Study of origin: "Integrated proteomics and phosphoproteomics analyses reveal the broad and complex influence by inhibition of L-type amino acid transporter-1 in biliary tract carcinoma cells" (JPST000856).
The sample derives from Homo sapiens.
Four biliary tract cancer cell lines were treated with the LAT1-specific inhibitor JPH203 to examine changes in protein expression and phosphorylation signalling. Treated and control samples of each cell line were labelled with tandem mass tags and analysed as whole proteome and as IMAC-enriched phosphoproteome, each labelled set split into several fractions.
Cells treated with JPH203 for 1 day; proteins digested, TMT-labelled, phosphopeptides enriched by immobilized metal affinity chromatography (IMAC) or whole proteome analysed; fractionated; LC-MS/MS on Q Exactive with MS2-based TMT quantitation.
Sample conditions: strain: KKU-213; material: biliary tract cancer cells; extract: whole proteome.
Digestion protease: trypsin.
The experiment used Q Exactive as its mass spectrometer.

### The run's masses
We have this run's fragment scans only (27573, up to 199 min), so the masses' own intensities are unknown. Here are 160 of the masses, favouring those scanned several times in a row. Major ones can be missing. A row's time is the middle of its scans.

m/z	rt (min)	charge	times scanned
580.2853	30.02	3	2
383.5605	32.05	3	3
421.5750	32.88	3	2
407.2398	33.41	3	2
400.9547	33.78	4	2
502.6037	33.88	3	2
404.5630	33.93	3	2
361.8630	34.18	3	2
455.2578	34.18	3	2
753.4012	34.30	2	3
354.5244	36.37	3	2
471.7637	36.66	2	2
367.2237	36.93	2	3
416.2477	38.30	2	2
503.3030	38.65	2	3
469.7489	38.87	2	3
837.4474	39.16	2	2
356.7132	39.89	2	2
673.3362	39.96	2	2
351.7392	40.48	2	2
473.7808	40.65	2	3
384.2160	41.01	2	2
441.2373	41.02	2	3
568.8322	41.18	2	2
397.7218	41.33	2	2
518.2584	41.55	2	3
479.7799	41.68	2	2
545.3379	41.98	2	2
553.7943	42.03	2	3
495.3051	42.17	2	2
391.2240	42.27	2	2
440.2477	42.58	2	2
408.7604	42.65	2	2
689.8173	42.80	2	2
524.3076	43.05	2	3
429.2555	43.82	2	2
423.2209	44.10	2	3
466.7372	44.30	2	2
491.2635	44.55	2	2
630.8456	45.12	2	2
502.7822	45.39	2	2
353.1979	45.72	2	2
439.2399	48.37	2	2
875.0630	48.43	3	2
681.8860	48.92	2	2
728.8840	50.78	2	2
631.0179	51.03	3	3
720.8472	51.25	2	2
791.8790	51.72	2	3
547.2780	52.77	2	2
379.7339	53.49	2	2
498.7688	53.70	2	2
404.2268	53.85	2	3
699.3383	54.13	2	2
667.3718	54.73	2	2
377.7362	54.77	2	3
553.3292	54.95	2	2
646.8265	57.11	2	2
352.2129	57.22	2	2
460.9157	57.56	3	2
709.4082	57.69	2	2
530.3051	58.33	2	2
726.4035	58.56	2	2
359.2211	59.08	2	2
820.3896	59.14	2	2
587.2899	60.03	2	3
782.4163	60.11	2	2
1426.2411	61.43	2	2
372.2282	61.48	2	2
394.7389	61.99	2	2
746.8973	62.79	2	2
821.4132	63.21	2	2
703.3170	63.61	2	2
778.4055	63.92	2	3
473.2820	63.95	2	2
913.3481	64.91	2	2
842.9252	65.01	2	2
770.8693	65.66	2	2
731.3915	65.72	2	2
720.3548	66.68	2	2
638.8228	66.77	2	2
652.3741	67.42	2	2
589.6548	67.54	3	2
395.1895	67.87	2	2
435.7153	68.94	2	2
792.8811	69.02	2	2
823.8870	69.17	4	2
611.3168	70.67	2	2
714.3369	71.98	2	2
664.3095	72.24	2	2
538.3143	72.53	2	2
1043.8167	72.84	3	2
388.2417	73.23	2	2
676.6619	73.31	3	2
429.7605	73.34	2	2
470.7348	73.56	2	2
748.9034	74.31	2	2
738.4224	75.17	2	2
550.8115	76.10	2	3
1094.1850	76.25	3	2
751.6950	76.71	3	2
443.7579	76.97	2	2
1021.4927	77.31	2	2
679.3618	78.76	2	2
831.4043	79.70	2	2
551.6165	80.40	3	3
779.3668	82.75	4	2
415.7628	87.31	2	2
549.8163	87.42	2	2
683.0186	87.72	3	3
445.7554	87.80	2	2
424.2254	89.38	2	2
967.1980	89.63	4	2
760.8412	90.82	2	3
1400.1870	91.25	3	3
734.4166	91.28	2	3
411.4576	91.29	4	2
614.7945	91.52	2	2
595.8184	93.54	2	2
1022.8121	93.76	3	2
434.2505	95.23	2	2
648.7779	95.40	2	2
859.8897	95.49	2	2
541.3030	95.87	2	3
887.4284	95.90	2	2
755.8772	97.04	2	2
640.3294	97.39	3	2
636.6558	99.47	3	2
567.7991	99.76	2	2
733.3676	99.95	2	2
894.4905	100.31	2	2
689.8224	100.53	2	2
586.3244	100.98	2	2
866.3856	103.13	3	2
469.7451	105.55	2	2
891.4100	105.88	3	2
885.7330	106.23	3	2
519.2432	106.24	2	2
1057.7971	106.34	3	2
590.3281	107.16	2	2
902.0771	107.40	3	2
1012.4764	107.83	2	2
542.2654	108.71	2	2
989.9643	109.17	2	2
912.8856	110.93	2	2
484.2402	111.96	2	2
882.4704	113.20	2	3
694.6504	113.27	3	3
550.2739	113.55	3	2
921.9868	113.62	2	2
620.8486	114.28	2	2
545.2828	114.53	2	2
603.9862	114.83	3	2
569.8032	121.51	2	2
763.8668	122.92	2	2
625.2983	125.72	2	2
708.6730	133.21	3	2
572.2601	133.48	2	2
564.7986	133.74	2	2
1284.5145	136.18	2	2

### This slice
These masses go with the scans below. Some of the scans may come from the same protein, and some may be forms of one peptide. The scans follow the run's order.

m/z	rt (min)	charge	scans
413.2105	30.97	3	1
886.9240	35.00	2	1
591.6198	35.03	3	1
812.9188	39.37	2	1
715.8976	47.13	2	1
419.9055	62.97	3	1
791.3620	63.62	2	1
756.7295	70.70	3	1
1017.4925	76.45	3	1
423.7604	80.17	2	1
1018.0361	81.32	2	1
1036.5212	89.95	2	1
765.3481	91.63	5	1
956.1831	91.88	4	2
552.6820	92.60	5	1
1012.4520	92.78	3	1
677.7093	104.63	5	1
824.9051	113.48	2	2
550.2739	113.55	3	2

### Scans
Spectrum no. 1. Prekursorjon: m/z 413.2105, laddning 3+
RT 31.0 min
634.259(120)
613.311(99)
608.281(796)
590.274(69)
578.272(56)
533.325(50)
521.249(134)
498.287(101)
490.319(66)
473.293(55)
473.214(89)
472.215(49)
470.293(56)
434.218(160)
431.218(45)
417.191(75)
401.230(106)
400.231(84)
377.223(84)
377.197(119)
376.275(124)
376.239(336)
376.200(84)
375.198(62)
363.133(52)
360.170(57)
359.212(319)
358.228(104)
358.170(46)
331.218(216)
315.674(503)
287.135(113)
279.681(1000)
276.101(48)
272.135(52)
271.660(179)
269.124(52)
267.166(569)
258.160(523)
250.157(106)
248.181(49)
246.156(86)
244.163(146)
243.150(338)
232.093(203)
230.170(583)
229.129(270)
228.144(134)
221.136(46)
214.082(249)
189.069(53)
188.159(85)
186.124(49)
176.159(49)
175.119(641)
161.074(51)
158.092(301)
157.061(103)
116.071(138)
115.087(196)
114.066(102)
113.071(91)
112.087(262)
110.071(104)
Fragment annotation: 112.087 immonium R-17 | 158.092 y1-17 | 161.074 internal-GM-28 | 175.119 y1 | 189.069 internal-GM | 214.082 internal-SSG-18 | 228.144 y2-18 | 229.129 y2-17 | 230.170 tag ion | 232.093 internal-SSG | 246.156 y2 | 258.160 b2^2 | 272.135 internal-RN[+0.9840] | 276.101 internal-SGM | 315.674 b3^2 | 331.218 a1 | 359.212 b1 | 360.170 y3-17 | 363.133 internal-SSGM | 377.197 y3 | 417.191 y4-17 | 431.218 b6^2 | 434.218 y4 | 498.287 b2-17 | 521.249 y5 | 590.274 y6-18 | 608.281 y6 | 613.311 b3-17
Best hit: [+229.1629]-ERN[+0.9840]SSGMAR (0.99)
Source protein: Protein DEK (DEK, P35659)

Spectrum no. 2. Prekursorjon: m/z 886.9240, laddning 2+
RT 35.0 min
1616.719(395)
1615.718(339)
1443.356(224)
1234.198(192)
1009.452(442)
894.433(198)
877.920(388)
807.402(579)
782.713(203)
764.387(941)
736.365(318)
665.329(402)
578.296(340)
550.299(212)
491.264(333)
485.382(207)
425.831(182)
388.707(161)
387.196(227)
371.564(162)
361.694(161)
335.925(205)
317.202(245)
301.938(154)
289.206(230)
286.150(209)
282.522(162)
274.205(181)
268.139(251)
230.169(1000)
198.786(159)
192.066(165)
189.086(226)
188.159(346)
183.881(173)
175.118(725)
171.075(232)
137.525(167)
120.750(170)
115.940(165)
Fragment annotation: 171.075 internal-TS-18 | 175.118 y1 | 189.086 internal-TS | 230.169 tag ion | 286.150 y2-17 | 289.206 a1 | 317.202 b1 | 387.196 y3-17 | 491.264 b3 | 550.299 a4 | 578.296 b4 | 665.329 b5 | 736.365 b6 | 764.387 y7 | 807.402 b7 | 877.920 p-18^2 | 894.433 b8 | 1009.452 b9
Best hit: [+229.1629]-SSSSSAASDTATSTQR (0.99)
Source protein: RNA-binding protein 15 (RBM15, Q96T37)

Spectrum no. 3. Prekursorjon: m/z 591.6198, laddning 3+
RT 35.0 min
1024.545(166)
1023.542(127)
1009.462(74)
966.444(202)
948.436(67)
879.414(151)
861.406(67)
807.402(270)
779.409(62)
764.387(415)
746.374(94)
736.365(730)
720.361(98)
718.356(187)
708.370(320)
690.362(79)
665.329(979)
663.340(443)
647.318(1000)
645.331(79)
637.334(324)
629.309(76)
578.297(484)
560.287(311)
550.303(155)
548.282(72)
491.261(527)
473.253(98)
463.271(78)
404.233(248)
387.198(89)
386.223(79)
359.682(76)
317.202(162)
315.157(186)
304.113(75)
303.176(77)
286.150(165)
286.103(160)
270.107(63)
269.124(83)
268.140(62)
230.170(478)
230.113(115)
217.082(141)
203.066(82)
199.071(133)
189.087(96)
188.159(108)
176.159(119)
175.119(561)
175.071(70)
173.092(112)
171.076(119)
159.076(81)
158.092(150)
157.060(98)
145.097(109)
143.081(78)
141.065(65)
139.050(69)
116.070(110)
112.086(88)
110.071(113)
The same neutral mass as scan 2, at another charge and at about the same time. Recurring here: scan 2's b3, b4, b5, b6, b7, b9, y1 and y7.
Fragment annotation: 112.086 immonium R-17 | 141.065 internal-SA-18 | 143.081 internal-AA | 145.097 internal-TA-28 | 157.060 internal-SS-18 | 158.092 y1-17 | 159.076 internal-SA | 171.076 internal-TS-18 | 173.092 internal-TA | 175.071 internal-SS | 175.119 y1 | 189.087 internal-TS | 199.071 internal-DT-18 | 203.066 internal-SD | 217.082 internal-DT | 230.113 internal-TQ | 230.170 tag ion | 286.103 internal-SDT-18 | 286.150 y2-17 | 303.176 y2 | 304.113 internal-SDT | 317.202 b1 | 386.223 b2-18 | 387.198 y3-17 | 404.233 b2 | 463.271 a3 | 473.253 b3-18 | 491.261 b3 | 550.303 a4 | 560.287 b4-18 | 578.297 b4 | 637.334 a5 | 645.331 y6-18 | 647.318 b5-18 | 663.340 y6 | 665.329 b5 | 708.370 a6 | 718.356 b6-18 | 736.365 b6 | 746.374 y7-18 | 764.387 y7 | 779.409 a7 | 807.402 b7 | 861.406 y8-18 | 879.414 y8 | 948.436 y9-18 | 966.444 y9 | 1009.462 b9
Best hit: [+229.1629]-SSSSSAASDTATSTQR (0.99)
Source protein: RNA-binding protein 15 (RBM15, Q96T37)

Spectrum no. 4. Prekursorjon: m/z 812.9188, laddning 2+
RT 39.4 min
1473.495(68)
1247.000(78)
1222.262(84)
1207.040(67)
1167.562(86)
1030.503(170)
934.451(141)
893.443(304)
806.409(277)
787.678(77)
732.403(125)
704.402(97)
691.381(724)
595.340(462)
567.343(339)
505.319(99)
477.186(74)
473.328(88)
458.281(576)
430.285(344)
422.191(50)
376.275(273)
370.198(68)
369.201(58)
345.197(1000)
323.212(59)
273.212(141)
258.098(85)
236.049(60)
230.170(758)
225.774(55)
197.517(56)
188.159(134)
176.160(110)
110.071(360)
Fragment annotation: 110.071 immonium H | 230.170 tag ion | 345.197 b1 | 376.275 y1 | 430.285 a2 | 458.281 b2 | 477.186 internal-HHSN[+0.9840] | 505.319 y2 | 567.343 a3 | 595.340 b3 | 691.381 y4 | 704.402 a4 | 732.403 b4 | 806.409 y5 | 893.443 y6 | 934.451 b6 | 1030.503 y7 | 1167.562 y8
Best hit: [+229.1629]-DLHHSN[+0.9840]GEEK[+229.1629] (0.99)
Source protein: Polypeptide N-acetylgalactosaminyltransferase 2 (GALNT2, Q10471)

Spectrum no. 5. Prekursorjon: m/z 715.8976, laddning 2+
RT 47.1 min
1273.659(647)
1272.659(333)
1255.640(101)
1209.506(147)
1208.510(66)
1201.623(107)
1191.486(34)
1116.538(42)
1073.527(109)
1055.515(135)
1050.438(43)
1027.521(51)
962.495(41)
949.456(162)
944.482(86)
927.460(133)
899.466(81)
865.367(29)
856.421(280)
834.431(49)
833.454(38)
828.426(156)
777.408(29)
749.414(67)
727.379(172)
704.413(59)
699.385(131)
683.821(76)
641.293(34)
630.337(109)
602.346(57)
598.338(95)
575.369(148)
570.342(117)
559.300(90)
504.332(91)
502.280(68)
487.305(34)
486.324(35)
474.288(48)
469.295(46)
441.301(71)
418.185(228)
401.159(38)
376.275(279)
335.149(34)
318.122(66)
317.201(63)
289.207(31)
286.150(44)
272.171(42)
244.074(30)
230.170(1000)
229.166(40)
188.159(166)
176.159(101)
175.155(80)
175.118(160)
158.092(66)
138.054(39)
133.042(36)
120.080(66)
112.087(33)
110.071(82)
Fragment annotation: 230.170 tag ion | 376.275 y1 | 486.324 y2-18 | 487.305 y2-17 | 504.332 y2 | 575.369 y3 | 699.385 a5 | 704.413 y4 | 727.379 b5 | 828.426 a6 | 856.421 b6 | 899.466 a7 | 927.460 b7 | 1027.521 a8 | 1055.515 b8
Best hit: [+229.1629]-EPSSPEAQK[+229.1629] (0.98)
Source protein: F-box only protein 41 (FBXO41, Q8TF61)

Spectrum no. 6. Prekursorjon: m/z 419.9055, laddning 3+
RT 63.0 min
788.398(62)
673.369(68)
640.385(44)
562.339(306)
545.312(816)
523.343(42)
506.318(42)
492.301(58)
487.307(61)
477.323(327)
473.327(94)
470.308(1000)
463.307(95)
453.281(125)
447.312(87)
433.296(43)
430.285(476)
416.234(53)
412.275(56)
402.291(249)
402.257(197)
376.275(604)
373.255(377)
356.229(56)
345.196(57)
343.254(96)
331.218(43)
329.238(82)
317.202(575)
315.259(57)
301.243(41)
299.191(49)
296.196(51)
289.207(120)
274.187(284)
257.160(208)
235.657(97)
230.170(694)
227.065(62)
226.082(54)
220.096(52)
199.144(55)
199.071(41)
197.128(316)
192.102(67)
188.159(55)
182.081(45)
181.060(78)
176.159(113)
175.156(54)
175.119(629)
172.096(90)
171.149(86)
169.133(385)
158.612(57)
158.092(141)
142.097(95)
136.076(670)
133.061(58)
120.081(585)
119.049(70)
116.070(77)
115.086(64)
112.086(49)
Fragment annotation: 112.086 immonium R-17 | 158.092 y1-17 | 169.133 internal-PV-28 | 171.149 internal-VV-28 | 175.119 y1 | 197.128 internal-PV | 199.144 internal-VV | 230.170 tag ion | 235.657 y4^2 | 257.160 y2-17 | 274.187 y2 | 289.207 a1 | 296.196 internal-PVV | 317.202 b1 | 356.229 y3-17 | 373.255 y3 | 402.291 a2 | 412.275 b2-18 | 430.285 b2 | 453.281 y4-17 | 470.308 y4 | 545.312 b3 | 673.369 b4 | 788.398 b5
Best hit: [+229.1629]-SLDQDPVVR (0.99)
Source protein: Heat shock protein 105 kDa (HSPH1, Q92598)

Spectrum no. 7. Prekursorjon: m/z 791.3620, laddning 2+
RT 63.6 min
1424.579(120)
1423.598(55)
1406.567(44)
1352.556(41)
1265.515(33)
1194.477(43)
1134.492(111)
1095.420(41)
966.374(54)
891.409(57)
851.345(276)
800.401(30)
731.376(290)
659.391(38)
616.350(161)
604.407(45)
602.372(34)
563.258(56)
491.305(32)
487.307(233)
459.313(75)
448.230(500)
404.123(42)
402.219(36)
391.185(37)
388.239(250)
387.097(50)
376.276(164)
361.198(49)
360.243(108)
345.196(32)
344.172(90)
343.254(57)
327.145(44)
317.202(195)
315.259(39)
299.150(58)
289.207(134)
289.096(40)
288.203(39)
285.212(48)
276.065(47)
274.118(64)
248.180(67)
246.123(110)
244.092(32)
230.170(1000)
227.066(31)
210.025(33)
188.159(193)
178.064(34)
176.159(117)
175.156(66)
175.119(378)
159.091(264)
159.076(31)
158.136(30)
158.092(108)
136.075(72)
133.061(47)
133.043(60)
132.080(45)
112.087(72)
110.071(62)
Fragment annotation: 110.071 immonium H | 112.087 immonium R-17 | 158.092 y1-17 | 175.119 y1 | 230.170 tag ion | 289.207 a1 | 317.202 b1 | 459.313 a3 | 487.307 b3 | 616.350 b4 | 731.376 b5 | 851.345 y6 | 966.374 y7 | 1095.420 y8 | 1265.515 y10
Best hit: [+229.1629]-SVAEDTS[+79.9663]DHRR (0.80) or [+229.1629]-SVAEDT[+79.9663]SDHRR (0.10)
Source protein: HEAT repeat-containing protein 6 (HEATR6, Q6AI08)

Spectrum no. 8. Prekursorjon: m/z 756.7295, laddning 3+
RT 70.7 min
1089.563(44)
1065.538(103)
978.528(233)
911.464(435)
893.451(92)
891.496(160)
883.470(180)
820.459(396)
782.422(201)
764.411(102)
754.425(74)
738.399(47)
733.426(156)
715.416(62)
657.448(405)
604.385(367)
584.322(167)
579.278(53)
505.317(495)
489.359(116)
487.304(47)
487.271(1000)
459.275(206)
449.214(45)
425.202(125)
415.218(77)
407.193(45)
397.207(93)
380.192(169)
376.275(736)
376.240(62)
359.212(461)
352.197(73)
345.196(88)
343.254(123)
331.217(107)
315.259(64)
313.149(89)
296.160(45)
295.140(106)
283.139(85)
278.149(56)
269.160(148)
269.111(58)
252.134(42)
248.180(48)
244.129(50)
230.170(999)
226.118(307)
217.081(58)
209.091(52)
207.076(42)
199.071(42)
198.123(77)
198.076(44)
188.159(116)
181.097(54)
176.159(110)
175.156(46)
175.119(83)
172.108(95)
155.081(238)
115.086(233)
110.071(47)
Fragment annotation: 155.081 internal-PG | 198.123 internal-QP-28 | 199.071 internal-SE-18 | 217.081 internal-SE | 226.118 internal-QP | 230.170 tag ion | 252.134 internal-PGP | 278.149 internal-PPT-18 | 283.139 internal-GPQ | 295.140 internal-PQS-18 | 296.160 internal-PPT | 313.149 internal-PQS | 331.217 a1 | 359.212 b1 | 376.275 y1 | 380.192 internal-PGPQ | 425.202 internal-PPTE | 459.275 a2 | 487.271 b2 | 487.304 y2-18 | 505.317 y2 | 579.278 internal-PPTEPG | 584.322 b3 | 604.385 y3 | 715.416 y4-18 | 733.426 y4 | 754.425 a5 | 764.411 b5-18 | 782.422 b5 | 820.459 y5 | 883.470 a6 | 891.496 y6 | 893.451 b6-18 | 911.464 b6 | 978.528 y7 | 1065.538 b8 | 1089.563 y8-17
Best hit: [+229.1629]-EQPPTEPGPQSASEVEK[+229.1629] (0.99)
Source protein: Opioid growth factor receptor (OGFR, Q9NZT2)

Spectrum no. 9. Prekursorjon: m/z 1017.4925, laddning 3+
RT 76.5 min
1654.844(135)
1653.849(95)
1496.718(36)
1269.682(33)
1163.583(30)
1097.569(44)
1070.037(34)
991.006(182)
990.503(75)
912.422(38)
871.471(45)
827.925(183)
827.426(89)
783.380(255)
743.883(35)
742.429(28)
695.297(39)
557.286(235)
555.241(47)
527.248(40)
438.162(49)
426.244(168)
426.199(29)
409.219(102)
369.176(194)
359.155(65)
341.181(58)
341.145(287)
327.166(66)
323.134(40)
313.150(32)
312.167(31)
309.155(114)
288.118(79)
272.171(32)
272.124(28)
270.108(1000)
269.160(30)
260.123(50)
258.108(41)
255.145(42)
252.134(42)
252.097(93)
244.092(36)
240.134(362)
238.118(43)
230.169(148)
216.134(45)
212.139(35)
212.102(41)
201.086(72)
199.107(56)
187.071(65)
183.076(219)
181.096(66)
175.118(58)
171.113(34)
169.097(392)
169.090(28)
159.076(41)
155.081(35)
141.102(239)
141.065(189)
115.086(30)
Fragment annotation: 141.065 internal-AS-18 | 141.102 internal-AP-28 | 155.081 internal-PG | 159.076 internal-AS | 169.097 internal-AP | 171.113 internal-TP-28 | 175.118 y1 | 181.096 internal-TP-18 | 183.076 b2-18 | 187.071 internal-EG | 199.107 internal-TP | 201.086 b2 | 230.169 tag ion | 240.134 internal-APA | 244.092 internal-GEG | 252.134 internal-PGP | 255.145 y2-17 | 258.108 internal-AEG | 260.123 a3 | 270.108 b3-18 | 272.124 internal-AAE | 272.171 y2 | 288.118 b3 | 309.155 internal-PTQ-18 | 312.167 y3-17 | 327.166 internal-PTQ | 341.145 b4-18 | 359.155 b4 | 369.176 internal-PAAE | 409.219 y4-17 | 426.199 internal-PAAEG | 426.244 y4 | 527.248 b6 | 555.241 internal-PAAEGE | 557.286 y5 | 742.429 internal-PASEK[+229.1629] | 783.380 y7 | 827.426 y13^2 | 871.471 internal-PASEK[+229.1629]E | 912.422 y8 | 990.503 y16^2 | 1269.682 y9 | 1653.849 y13 | 1654.844 y13+i
Best hit: [+42.0106]-SASAPAAEGEGTPTQPASEK[+229.1629]EPEMPGPR (0.90)
Source protein: Protein DEK (DEK, P35659)

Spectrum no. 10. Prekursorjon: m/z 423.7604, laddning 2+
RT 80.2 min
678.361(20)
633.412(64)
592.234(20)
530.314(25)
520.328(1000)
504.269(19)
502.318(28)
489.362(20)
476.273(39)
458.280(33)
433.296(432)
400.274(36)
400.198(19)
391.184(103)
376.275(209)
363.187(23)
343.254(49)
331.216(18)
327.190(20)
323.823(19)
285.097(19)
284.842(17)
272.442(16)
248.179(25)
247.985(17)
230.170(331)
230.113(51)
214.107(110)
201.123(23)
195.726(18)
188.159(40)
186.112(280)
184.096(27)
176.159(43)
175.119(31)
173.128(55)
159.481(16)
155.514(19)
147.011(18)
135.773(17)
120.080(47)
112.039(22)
Fragment annotation: none
Best hit: unknown

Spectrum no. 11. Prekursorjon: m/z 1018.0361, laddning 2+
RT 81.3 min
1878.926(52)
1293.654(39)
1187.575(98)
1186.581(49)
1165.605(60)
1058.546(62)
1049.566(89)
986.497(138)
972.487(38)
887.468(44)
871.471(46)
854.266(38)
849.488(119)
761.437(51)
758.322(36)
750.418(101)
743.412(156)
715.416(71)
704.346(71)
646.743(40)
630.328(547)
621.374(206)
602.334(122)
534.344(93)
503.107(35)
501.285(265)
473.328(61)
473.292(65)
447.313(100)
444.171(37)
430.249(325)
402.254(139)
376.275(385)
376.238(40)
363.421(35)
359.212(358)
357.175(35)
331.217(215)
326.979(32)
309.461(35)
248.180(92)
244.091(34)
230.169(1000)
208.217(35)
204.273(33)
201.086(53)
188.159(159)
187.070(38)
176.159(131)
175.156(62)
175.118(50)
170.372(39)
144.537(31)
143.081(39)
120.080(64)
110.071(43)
Fragment annotation: 143.081 internal-AA | 187.070 internal-DA | 201.086 internal-AE | 230.169 tag ion | 244.091 internal-QD | 331.217 a1 | 357.175 internal-LQD | 359.212 b1 | 376.275 y1 | 402.254 a2 | 430.249 b2 | 444.171 internal-QDAE | 447.313 y2 | 473.292 a3 | 501.285 b3 | 534.344 y3 | 602.334 a4 | 621.374 y4 | 630.328 b4 | 715.416 a5 | 743.412 b5 | 750.418 y5 | 849.488 y6 | 871.471 b6 | 986.497 b7 | 1049.566 y8 | 1186.581 b9
Best hit: [+229.1629]-EAAELQDAEVESSAK[+229.1629] (0.99)
Source protein: Opioid growth factor receptor (OGFR, Q9NZT2)

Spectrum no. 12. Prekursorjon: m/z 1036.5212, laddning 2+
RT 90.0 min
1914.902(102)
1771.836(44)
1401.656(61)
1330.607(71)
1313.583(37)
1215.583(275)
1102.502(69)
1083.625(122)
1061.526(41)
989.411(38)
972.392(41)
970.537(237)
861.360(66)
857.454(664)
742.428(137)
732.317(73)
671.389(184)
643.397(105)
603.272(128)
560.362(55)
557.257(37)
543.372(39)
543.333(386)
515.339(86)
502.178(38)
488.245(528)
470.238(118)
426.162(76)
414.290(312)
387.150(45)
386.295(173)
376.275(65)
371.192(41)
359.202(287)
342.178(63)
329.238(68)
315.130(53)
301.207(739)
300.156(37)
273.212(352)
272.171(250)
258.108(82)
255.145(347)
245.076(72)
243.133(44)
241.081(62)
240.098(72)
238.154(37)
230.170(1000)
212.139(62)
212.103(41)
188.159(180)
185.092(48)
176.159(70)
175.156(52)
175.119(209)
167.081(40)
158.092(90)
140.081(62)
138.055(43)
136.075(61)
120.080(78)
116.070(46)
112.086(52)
Fragment annotation: 112.086 immonium R-17 | 158.092 y1-17 | 167.081 internal-SP-18 | 175.119 y1 | 185.092 internal-SP | 230.170 tag ion | 240.098 internal-EQ-18 | 243.133 internal-IE | 245.076 internal-ED | 255.145 y2-17 | 258.108 internal-EQ | 272.171 y2 | 273.212 a1 | 300.156 internal-ADL | 301.207 b1 | 315.130 internal-QAD | 342.178 y3-17 | 359.202 y3 | 371.192 internal-IEQ | 386.295 a2 | 387.150 internal-QEE | 414.290 b2 | 470.238 y4-18 | 488.245 y4 | 502.178 internal-QEED | 515.339 a3 | 543.333 b3 | 603.272 y5 | 643.397 a4 | 671.389 b4 | 732.317 y6 | 742.428 b5 | 857.454 b6 | 861.360 y7 | 970.537 b7 | 972.392 y8-17 | 989.411 y8 | 1083.625 b8 | 1102.502 y9 | 1215.583 y10 | 1313.583 y11-17 | 1330.607 y11 | 1401.656 y12 | 1771.836 y15
Best hit: [+229.1629]-AIEQADLLQEEDESPR (0.99)
Source protein: AP-1 complex subunit sigma-1A (AP1S1, P61966)

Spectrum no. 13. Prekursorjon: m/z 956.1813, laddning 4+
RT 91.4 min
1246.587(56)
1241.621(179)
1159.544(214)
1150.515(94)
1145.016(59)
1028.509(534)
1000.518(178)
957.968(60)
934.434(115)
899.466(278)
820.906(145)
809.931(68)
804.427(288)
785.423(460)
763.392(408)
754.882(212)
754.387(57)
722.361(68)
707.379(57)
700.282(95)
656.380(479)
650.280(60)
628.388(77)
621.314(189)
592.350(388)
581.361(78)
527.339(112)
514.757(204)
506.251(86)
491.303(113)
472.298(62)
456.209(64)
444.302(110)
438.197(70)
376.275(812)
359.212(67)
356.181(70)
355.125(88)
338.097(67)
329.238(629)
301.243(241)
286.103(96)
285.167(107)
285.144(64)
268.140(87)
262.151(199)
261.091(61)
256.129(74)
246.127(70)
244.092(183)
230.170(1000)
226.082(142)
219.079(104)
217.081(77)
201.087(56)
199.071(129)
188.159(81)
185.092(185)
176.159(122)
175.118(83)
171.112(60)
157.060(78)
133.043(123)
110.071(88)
Fragment annotation: 133.043 immonium C(cam) | 199.071 internal-SE-18 | 201.087 internal-EA | 217.081 internal-SE | 219.079 internal-MS | 226.082 internal-EN-18 | 230.170 tag ion | 244.092 internal-EN | 261.091 internal-EM | 285.167 internal-QR | 301.243 a1 | 329.238 b1 | 376.275 y1 | 438.197 internal-PPEN | 491.303 y2 | 527.339 b3 | 592.350 y3 | 621.314 y9^2 | 628.388 a4 | 650.280 internal-PPENPD | 656.380 b4 | 700.282 internal-PTEENE | 707.379 y4 | 754.387 y11-18^2 | 754.882 y11-17^2 | 763.392 y11^2 | 785.423 b5 | 804.427 y5 | 820.906 y12^2 | 899.466 b6 | 1000.518 a7 | 1028.509 b7 | 1145.016 y17^2 | 1159.544 b8 | 1241.621 y9 | 1246.587 b9
Best hit: [+229.1629]-VPTEENEMSSEADMEC[+57.0215]LN[+0.9840]QRPPENPDTDK[+229.1629] (0.98)
Source protein: Heat shock protein 105 kDa (HSPH1, Q92598)

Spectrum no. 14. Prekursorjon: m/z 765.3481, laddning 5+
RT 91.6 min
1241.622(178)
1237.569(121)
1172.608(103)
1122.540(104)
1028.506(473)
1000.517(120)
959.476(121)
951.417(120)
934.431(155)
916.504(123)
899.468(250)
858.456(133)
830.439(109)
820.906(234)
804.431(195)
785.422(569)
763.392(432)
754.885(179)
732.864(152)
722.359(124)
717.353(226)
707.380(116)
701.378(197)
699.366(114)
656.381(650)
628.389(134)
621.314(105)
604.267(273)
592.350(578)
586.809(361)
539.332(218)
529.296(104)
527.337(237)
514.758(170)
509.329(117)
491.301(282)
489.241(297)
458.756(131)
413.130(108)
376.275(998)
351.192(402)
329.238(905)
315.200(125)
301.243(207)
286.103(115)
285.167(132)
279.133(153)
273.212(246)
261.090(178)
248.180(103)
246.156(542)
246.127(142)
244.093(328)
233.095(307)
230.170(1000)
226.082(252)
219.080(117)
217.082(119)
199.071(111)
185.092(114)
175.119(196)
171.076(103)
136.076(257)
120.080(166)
Fragment annotation: 199.071 internal-SE-18 | 217.082 internal-SE | 219.080 internal-MS | 226.082 internal-EN-18 | 230.170 tag ion | 233.095 internal-EM-28 | 244.093 internal-EN | 246.156 y2^2 | 261.090 internal-EM | 285.167 internal-QR | 301.243 a1 | 329.238 b1 | 376.275 y1 | 491.301 y2 | 509.329 b3-18 | 527.337 b3 | 592.350 y3 | 621.314 y9^2 | 628.389 a4 | 656.381 b4 | 699.366 y10^2 | 707.380 y4 | 754.885 y11-17^2 | 763.392 y11^2 | 785.422 b5 | 804.431 y5 | 820.906 y12^2 | 899.468 b6 | 1000.517 a7 | 1028.506 b7 | 1241.622 y9
Best hit: [+229.1629]-VPTEENEMSSEADMEC[+57.0215]LN[+0.9840]QRPPENPDTDK[+229.1629] at M+1 (0.90)
Source protein: Heat shock protein 105 kDa (HSPH1, Q92598)

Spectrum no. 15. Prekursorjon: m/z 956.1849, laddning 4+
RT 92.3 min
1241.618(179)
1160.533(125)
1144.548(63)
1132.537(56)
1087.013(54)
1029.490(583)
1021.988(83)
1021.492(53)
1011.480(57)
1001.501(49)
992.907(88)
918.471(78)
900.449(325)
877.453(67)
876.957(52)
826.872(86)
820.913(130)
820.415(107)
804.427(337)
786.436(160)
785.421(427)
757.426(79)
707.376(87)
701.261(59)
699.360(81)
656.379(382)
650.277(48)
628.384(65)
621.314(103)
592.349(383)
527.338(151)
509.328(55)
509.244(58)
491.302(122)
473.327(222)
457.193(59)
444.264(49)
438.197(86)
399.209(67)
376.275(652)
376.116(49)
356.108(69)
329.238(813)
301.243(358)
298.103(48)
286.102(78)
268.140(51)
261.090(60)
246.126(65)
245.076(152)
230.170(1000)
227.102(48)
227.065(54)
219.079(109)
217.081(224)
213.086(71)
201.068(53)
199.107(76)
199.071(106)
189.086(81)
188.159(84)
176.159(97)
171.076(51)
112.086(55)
Same precursor as scan 13. A modification may sit on another residue here, which would move the fragments between the two sites. The peaks in common include scan 13's b5, y1, y2, y3, y4, y5, y9 and y9^2.
Fragment annotation: 112.086 immonium R-17 | 189.086 internal-SE-28 | 199.071 internal-SE-18 | 199.107 internal-PT | 201.068 internal-MS-18 | 213.086 internal-PD | 217.081 internal-SE | 219.079 internal-MS | 227.065 internal-EN[+0.9840]-18 | 227.102 internal-PE | 230.170 tag ion | 245.076 internal-EN[+0.9840] | 261.090 internal-EM | 301.243 a1 | 329.238 b1 | 376.116 internal-N[+0.9840]EM | 376.275 y1 | 399.209 internal-NQR | 438.197 internal-PPEN | 457.193 internal-PTEE | 491.302 y2 | 509.328 b3-18 | 527.338 b3 | 592.349 y3 | 621.314 y9^2 | 628.384 a4 | 650.277 internal-PPENPD | 656.379 b4 | 699.360 y10^2 | 701.261 internal-PTEEN[+0.9840]E | 707.376 y4 | 757.426 a5 | 785.421 b5 | 804.427 y5 | 820.415 y12^2 | 820.913 y12^2+i | 876.957 y13^2 | 877.453 y13^2+i | 900.449 b6 | 918.471 y6 | 1001.501 a7 | 1011.480 b7-18 | 1021.492 y15^2 | 1021.988 y15^2+i | 1029.490 b7 | 1087.013 y16^2 | 1132.537 a8 | 1160.533 b8 | 1241.618 y9
Best hit: [+229.1629]-VPTEEN[+0.9840]EMSSEADMEC[+57.0215]LNQRPPENPDTDK[+229.1629] (0.99)
Source protein: Heat shock protein 105 kDa (HSPH1, Q92598)

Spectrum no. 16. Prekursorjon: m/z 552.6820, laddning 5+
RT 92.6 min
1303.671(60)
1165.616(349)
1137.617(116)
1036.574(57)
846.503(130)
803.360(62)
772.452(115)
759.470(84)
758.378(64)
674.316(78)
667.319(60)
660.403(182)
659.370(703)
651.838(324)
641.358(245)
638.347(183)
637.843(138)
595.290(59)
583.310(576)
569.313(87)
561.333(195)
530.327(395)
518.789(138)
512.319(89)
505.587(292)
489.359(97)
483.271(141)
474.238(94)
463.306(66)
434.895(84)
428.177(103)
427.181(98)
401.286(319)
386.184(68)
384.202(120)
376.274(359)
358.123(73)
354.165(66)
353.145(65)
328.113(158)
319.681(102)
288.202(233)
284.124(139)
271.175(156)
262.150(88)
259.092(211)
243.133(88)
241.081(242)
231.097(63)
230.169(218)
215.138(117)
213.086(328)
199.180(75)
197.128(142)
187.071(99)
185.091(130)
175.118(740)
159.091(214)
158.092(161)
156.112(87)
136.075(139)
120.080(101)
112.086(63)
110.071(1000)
Fragment annotation: 110.071 immonium H | 112.086 immonium R-17 | 158.092 y1-17 | 175.118 y1 | 185.091 internal-PD-28 | 187.071 internal-DA | 213.086 internal-PD | 215.138 internal-EI-28 | 230.169 tag ion | 231.097 internal-EE-28 | 241.081 internal-EE-18 | 243.133 internal-EI | 259.092 internal-EE | 271.175 y2-17 | 284.124 internal-PDA | 288.202 y2 | 319.681 b3^2 | 384.202 b4^2 | 401.286 y3 | 428.177 internal-PDASG | 434.895 b9^3 | 483.271 b6^2 | 505.587 b11^3 | 512.319 y4-18 | 518.789 b7^2 | 530.327 y4 | 583.310 b8^2 | 641.358 y5-18 | 651.838 b9^2 | 659.370 y5 | 772.452 y6 | 1036.574 b7 | 1137.617 a8 | 1165.616 b8
Best hit: [+229.1629]-HRDEVVAEHPDASGEEIEELLR (0.99)
Source protein: Isoform 3 of Histone-lysine N-methyltransferase NSD2 (NSD2, O96028-3) (or a close relative)

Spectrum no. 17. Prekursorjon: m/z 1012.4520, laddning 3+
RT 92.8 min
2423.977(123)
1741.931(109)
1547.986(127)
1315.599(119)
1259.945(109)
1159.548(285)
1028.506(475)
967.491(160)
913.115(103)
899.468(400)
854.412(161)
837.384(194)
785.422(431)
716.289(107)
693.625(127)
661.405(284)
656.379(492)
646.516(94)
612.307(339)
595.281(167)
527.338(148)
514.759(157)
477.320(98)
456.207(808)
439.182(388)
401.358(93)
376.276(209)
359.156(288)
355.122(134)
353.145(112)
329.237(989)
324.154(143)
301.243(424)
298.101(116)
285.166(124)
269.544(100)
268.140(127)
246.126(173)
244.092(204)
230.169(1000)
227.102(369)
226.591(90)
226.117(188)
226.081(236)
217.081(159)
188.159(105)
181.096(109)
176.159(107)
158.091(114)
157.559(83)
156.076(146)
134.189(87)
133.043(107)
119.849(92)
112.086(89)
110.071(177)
Relative to scan 13, the neutral mass is about 786.36 Da lighter. Recurring here: scan 13's b1, b3, b4, b5, b6, b7 and b8.
Fragment annotation: 112.086 immonium R-17 | 133.043 immonium C(cam) | 217.081 internal-SE | 227.102 internal-PE | 230.169 tag ion | 244.092 y2-18 | 285.166 internal-QR | 301.243 a1 | 324.154 internal-PPE | 329.237 b1 | 359.156 y3 | 439.182 y4-17 | 456.207 y4 | 527.338 b3 | 595.281 y5-17 | 612.307 y5 | 656.379 b4 | 785.422 b5 | 837.384 y7-17 | 854.412 y7 | 899.468 b6 | 967.491 y8 | 1028.506 b7 | 1159.548 b8 | 1315.599 b10-18
Best hit: [+229.1629]-VPTEENEMSSEADMEC[+57.0215]LNQRPPEN (0.90)
Source protein: Heat shock protein 105 kDa (HSPH1, Q92598)

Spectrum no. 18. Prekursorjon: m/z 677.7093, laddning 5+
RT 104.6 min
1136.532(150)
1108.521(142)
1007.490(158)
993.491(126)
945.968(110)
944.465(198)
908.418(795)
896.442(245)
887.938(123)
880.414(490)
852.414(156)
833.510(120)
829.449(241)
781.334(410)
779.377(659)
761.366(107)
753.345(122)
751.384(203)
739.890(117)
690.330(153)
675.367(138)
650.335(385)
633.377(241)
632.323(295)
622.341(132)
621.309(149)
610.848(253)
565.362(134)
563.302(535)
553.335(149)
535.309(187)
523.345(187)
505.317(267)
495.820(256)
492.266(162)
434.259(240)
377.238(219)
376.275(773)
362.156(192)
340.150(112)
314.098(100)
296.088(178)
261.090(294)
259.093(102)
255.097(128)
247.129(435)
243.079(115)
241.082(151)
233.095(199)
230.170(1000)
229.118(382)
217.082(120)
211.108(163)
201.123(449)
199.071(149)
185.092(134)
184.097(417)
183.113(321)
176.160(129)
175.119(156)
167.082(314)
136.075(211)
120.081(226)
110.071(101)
Fragment annotation: 120.081 immonium F | 199.071 internal-ES-18 | 201.123 internal-EV-28 | 211.108 internal-EV-18 | 217.082 internal-ES | 229.118 internal-EV | 230.170 tag ion | 233.095 internal-EM-28 | 241.082 internal-EE-18 | 243.079 internal-EM-18 | 259.093 internal-EE | 261.090 internal-EM | 376.275 y1 | 377.238 b1 | 434.259 b2 | 495.820 y4^2 | 505.317 y2 | 535.309 a3 | 553.335 y5^2 | 563.302 b3 | 610.848 y6^2 | 622.341 a4 | 632.323 b4-18 | 633.377 y3 | 650.335 b4 | 675.367 y7^2 | 739.890 y8^2 | 751.384 a5 | 761.366 b5-18 | 779.377 b5 | 896.442 y11-98^2 | 908.418 b6 | 945.968 y12-98^2 | 1007.490 b7 | 1136.532 b8
Best hit: [+229.1629]-FGESEEVEMEVES[+79.9663]DEEDDK[+229.1629]QEK[+229.1629] (0.99)
Source protein: Splicing factor 3A subunit 1 (SF3A1, Q15459)

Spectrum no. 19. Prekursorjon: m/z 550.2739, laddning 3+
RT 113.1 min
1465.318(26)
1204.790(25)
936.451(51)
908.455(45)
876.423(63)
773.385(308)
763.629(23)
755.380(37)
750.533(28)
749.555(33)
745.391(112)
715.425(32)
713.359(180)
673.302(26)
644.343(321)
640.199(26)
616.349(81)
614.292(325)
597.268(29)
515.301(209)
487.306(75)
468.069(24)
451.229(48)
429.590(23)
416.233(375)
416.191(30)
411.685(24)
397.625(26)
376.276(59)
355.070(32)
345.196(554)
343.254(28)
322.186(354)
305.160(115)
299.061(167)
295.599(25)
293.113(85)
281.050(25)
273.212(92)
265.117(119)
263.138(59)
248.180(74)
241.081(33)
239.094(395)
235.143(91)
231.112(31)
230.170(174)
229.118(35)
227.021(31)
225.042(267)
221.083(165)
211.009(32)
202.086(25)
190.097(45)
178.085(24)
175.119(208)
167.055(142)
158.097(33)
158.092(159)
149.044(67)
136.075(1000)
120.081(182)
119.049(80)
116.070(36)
Fragment annotation: 120.081 immonium F | 136.075 immonium Y | 158.092 y1-17 | 175.119 y1 | 229.118 internal-VE | 230.170 tag ion | 235.143 internal-YV-28 | 263.138 internal-YV | 265.117 internal-EY-28 | 293.113 internal-EY | 305.160 y2-17 | 322.186 y2 | 345.196 b1 | 416.233 b2 | 451.229 y3 | 487.306 a3 | 515.301 b3 | 597.268 y4-17 | 614.292 y4 | 616.349 a4 | 644.343 b4 | 713.359 y5 | 745.391 a5 | 755.380 b5-18 | 773.385 b5 | 876.423 y6 | 908.455 a6 | 936.451 b6
Best hit: [+229.1629]-N[+0.9840]AVEEYVYEFR (0.99)
Source protein: Heat shock protein 105 kDa (HSPH1, Q92598)

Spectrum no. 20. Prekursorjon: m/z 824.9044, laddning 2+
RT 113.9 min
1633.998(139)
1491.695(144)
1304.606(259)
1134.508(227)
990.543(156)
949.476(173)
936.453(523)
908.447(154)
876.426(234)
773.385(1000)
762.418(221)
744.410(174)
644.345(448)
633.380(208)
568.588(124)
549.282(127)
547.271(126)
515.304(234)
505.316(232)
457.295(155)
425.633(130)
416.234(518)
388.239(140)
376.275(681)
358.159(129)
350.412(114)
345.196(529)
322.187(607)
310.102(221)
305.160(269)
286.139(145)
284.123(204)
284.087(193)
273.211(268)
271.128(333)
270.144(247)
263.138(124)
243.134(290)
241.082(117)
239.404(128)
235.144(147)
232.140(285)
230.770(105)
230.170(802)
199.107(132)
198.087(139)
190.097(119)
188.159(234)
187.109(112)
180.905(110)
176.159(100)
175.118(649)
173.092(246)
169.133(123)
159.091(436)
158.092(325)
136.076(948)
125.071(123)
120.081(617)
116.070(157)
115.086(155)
Same neutral mass as scan 19, in a different charge state. Shared peaks include scan 19's b2, b3, b4, b5, b6, y1, y2 and y6.
Fragment annotation: 120.081 immonium F | 136.076 immonium Y | 158.092 y1-17 | 175.118 y1 | 230.170 tag ion | 235.144 internal-YV-28 | 263.138 internal-YV | 305.160 y2-17 | 322.187 y2 | 345.196 b1 | 358.159 internal-VEE | 388.239 a2 | 416.234 b2 | 515.304 b3 | 644.345 b4 | 773.385 b5 | 876.426 y6 | 936.453 b6 | 1134.508 y8 | 1304.606 y10
Best hit: [+229.1629]-N[+0.9840]AVEEYVYEFR (0.99)
Source protein: Heat shock protein 105 kDa (HSPH1, Q92598)

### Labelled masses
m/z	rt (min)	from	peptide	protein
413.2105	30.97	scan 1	[+229.1629]-ERN[+0.9840]SSGMAR	DEK
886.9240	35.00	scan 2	[+229.1629]-SSSSSAASDTATSTQR	RBM15
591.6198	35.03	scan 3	[+229.1629]-SSSSSAASDTATSTQR	RBM15
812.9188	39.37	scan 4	[+229.1629]-DLHHSN[+0.9840]GEEK[+229.1629]	GALNT2
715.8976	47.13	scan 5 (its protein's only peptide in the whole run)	[+229.1629]-EPSSPEAQK[+229.1629]	FBXO41 (rests on one peptide)
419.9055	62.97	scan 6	[+229.1629]-SLDQDPVVR	HSPH1
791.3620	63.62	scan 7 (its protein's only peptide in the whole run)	[+229.1629]-SVAEDTS[+79.9663]DHRR (site uncertain)	HEATR6 (rests on one peptide)
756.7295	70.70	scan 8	[+229.1629]-EQPPTEPGPQSASEVEK[+229.1629]	OGFR
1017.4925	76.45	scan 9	[+42.0106]-SASAPAAEGEGTPTQPASEK[+229.1629]EPEMPGPR	DEK
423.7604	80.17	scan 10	not assigned	-
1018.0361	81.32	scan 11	[+229.1629]-EAAELQDAEVESSAK[+229.1629]	OGFR
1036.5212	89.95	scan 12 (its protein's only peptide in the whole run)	[+229.1629]-AIEQADLLQEEDESPR	AP1S1 (rests on one peptide)
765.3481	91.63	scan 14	[+229.1629]-VPTEENEMSSEADMEC[+57.0215]LN[+0.9840]QRPPENPDTDK[+229.1629] at M+1	HSPH1
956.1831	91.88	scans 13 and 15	[+229.1629]-VPTEEN[+0.9840]EMSSEADMEC[+57.0215]LNQRPPENPDTDK[+229.1629]	HSPH1
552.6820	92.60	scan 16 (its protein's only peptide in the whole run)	[+229.1629]-HRDEVVAEHPDASGEEIEELLR	NSD2 (or a close relative) (rests on one peptide)
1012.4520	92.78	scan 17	[+229.1629]-VPTEENEMSSEADMEC[+57.0215]LNQRPPEN	HSPH1
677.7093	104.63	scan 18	[+229.1629]-FGESEEVEMEVES[+79.9663]DEEDDK[+229.1629]QEK[+229.1629]	SF3A1
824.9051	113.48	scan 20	[+229.1629]-N[+0.9840]AVEEYVYEFR	HSPH1
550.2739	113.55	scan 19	[+229.1629]-N[+0.9840]AVEEYVYEFR	HSPH1

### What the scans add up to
- Scans 1 and 9: 2 peptides of Protein DEK (DEK, P35659). These scans cover residues 2-29 and 207-215 of its 375 residues.
- Scans 6, 13, 14, 15, 17, 19 and 20: 4 peptides of Heat shock protein 105 kDa (HSPH1, Q92598). These scans cover residues 501-529, 636-646 and 773-781 of its 858 residues.
- Scans 8 and 11: 2 peptides of Opioid growth factor receptor (OGFR, Q9NZT2). These scans cover residues 393-409 and 659-673 of its 677 residues.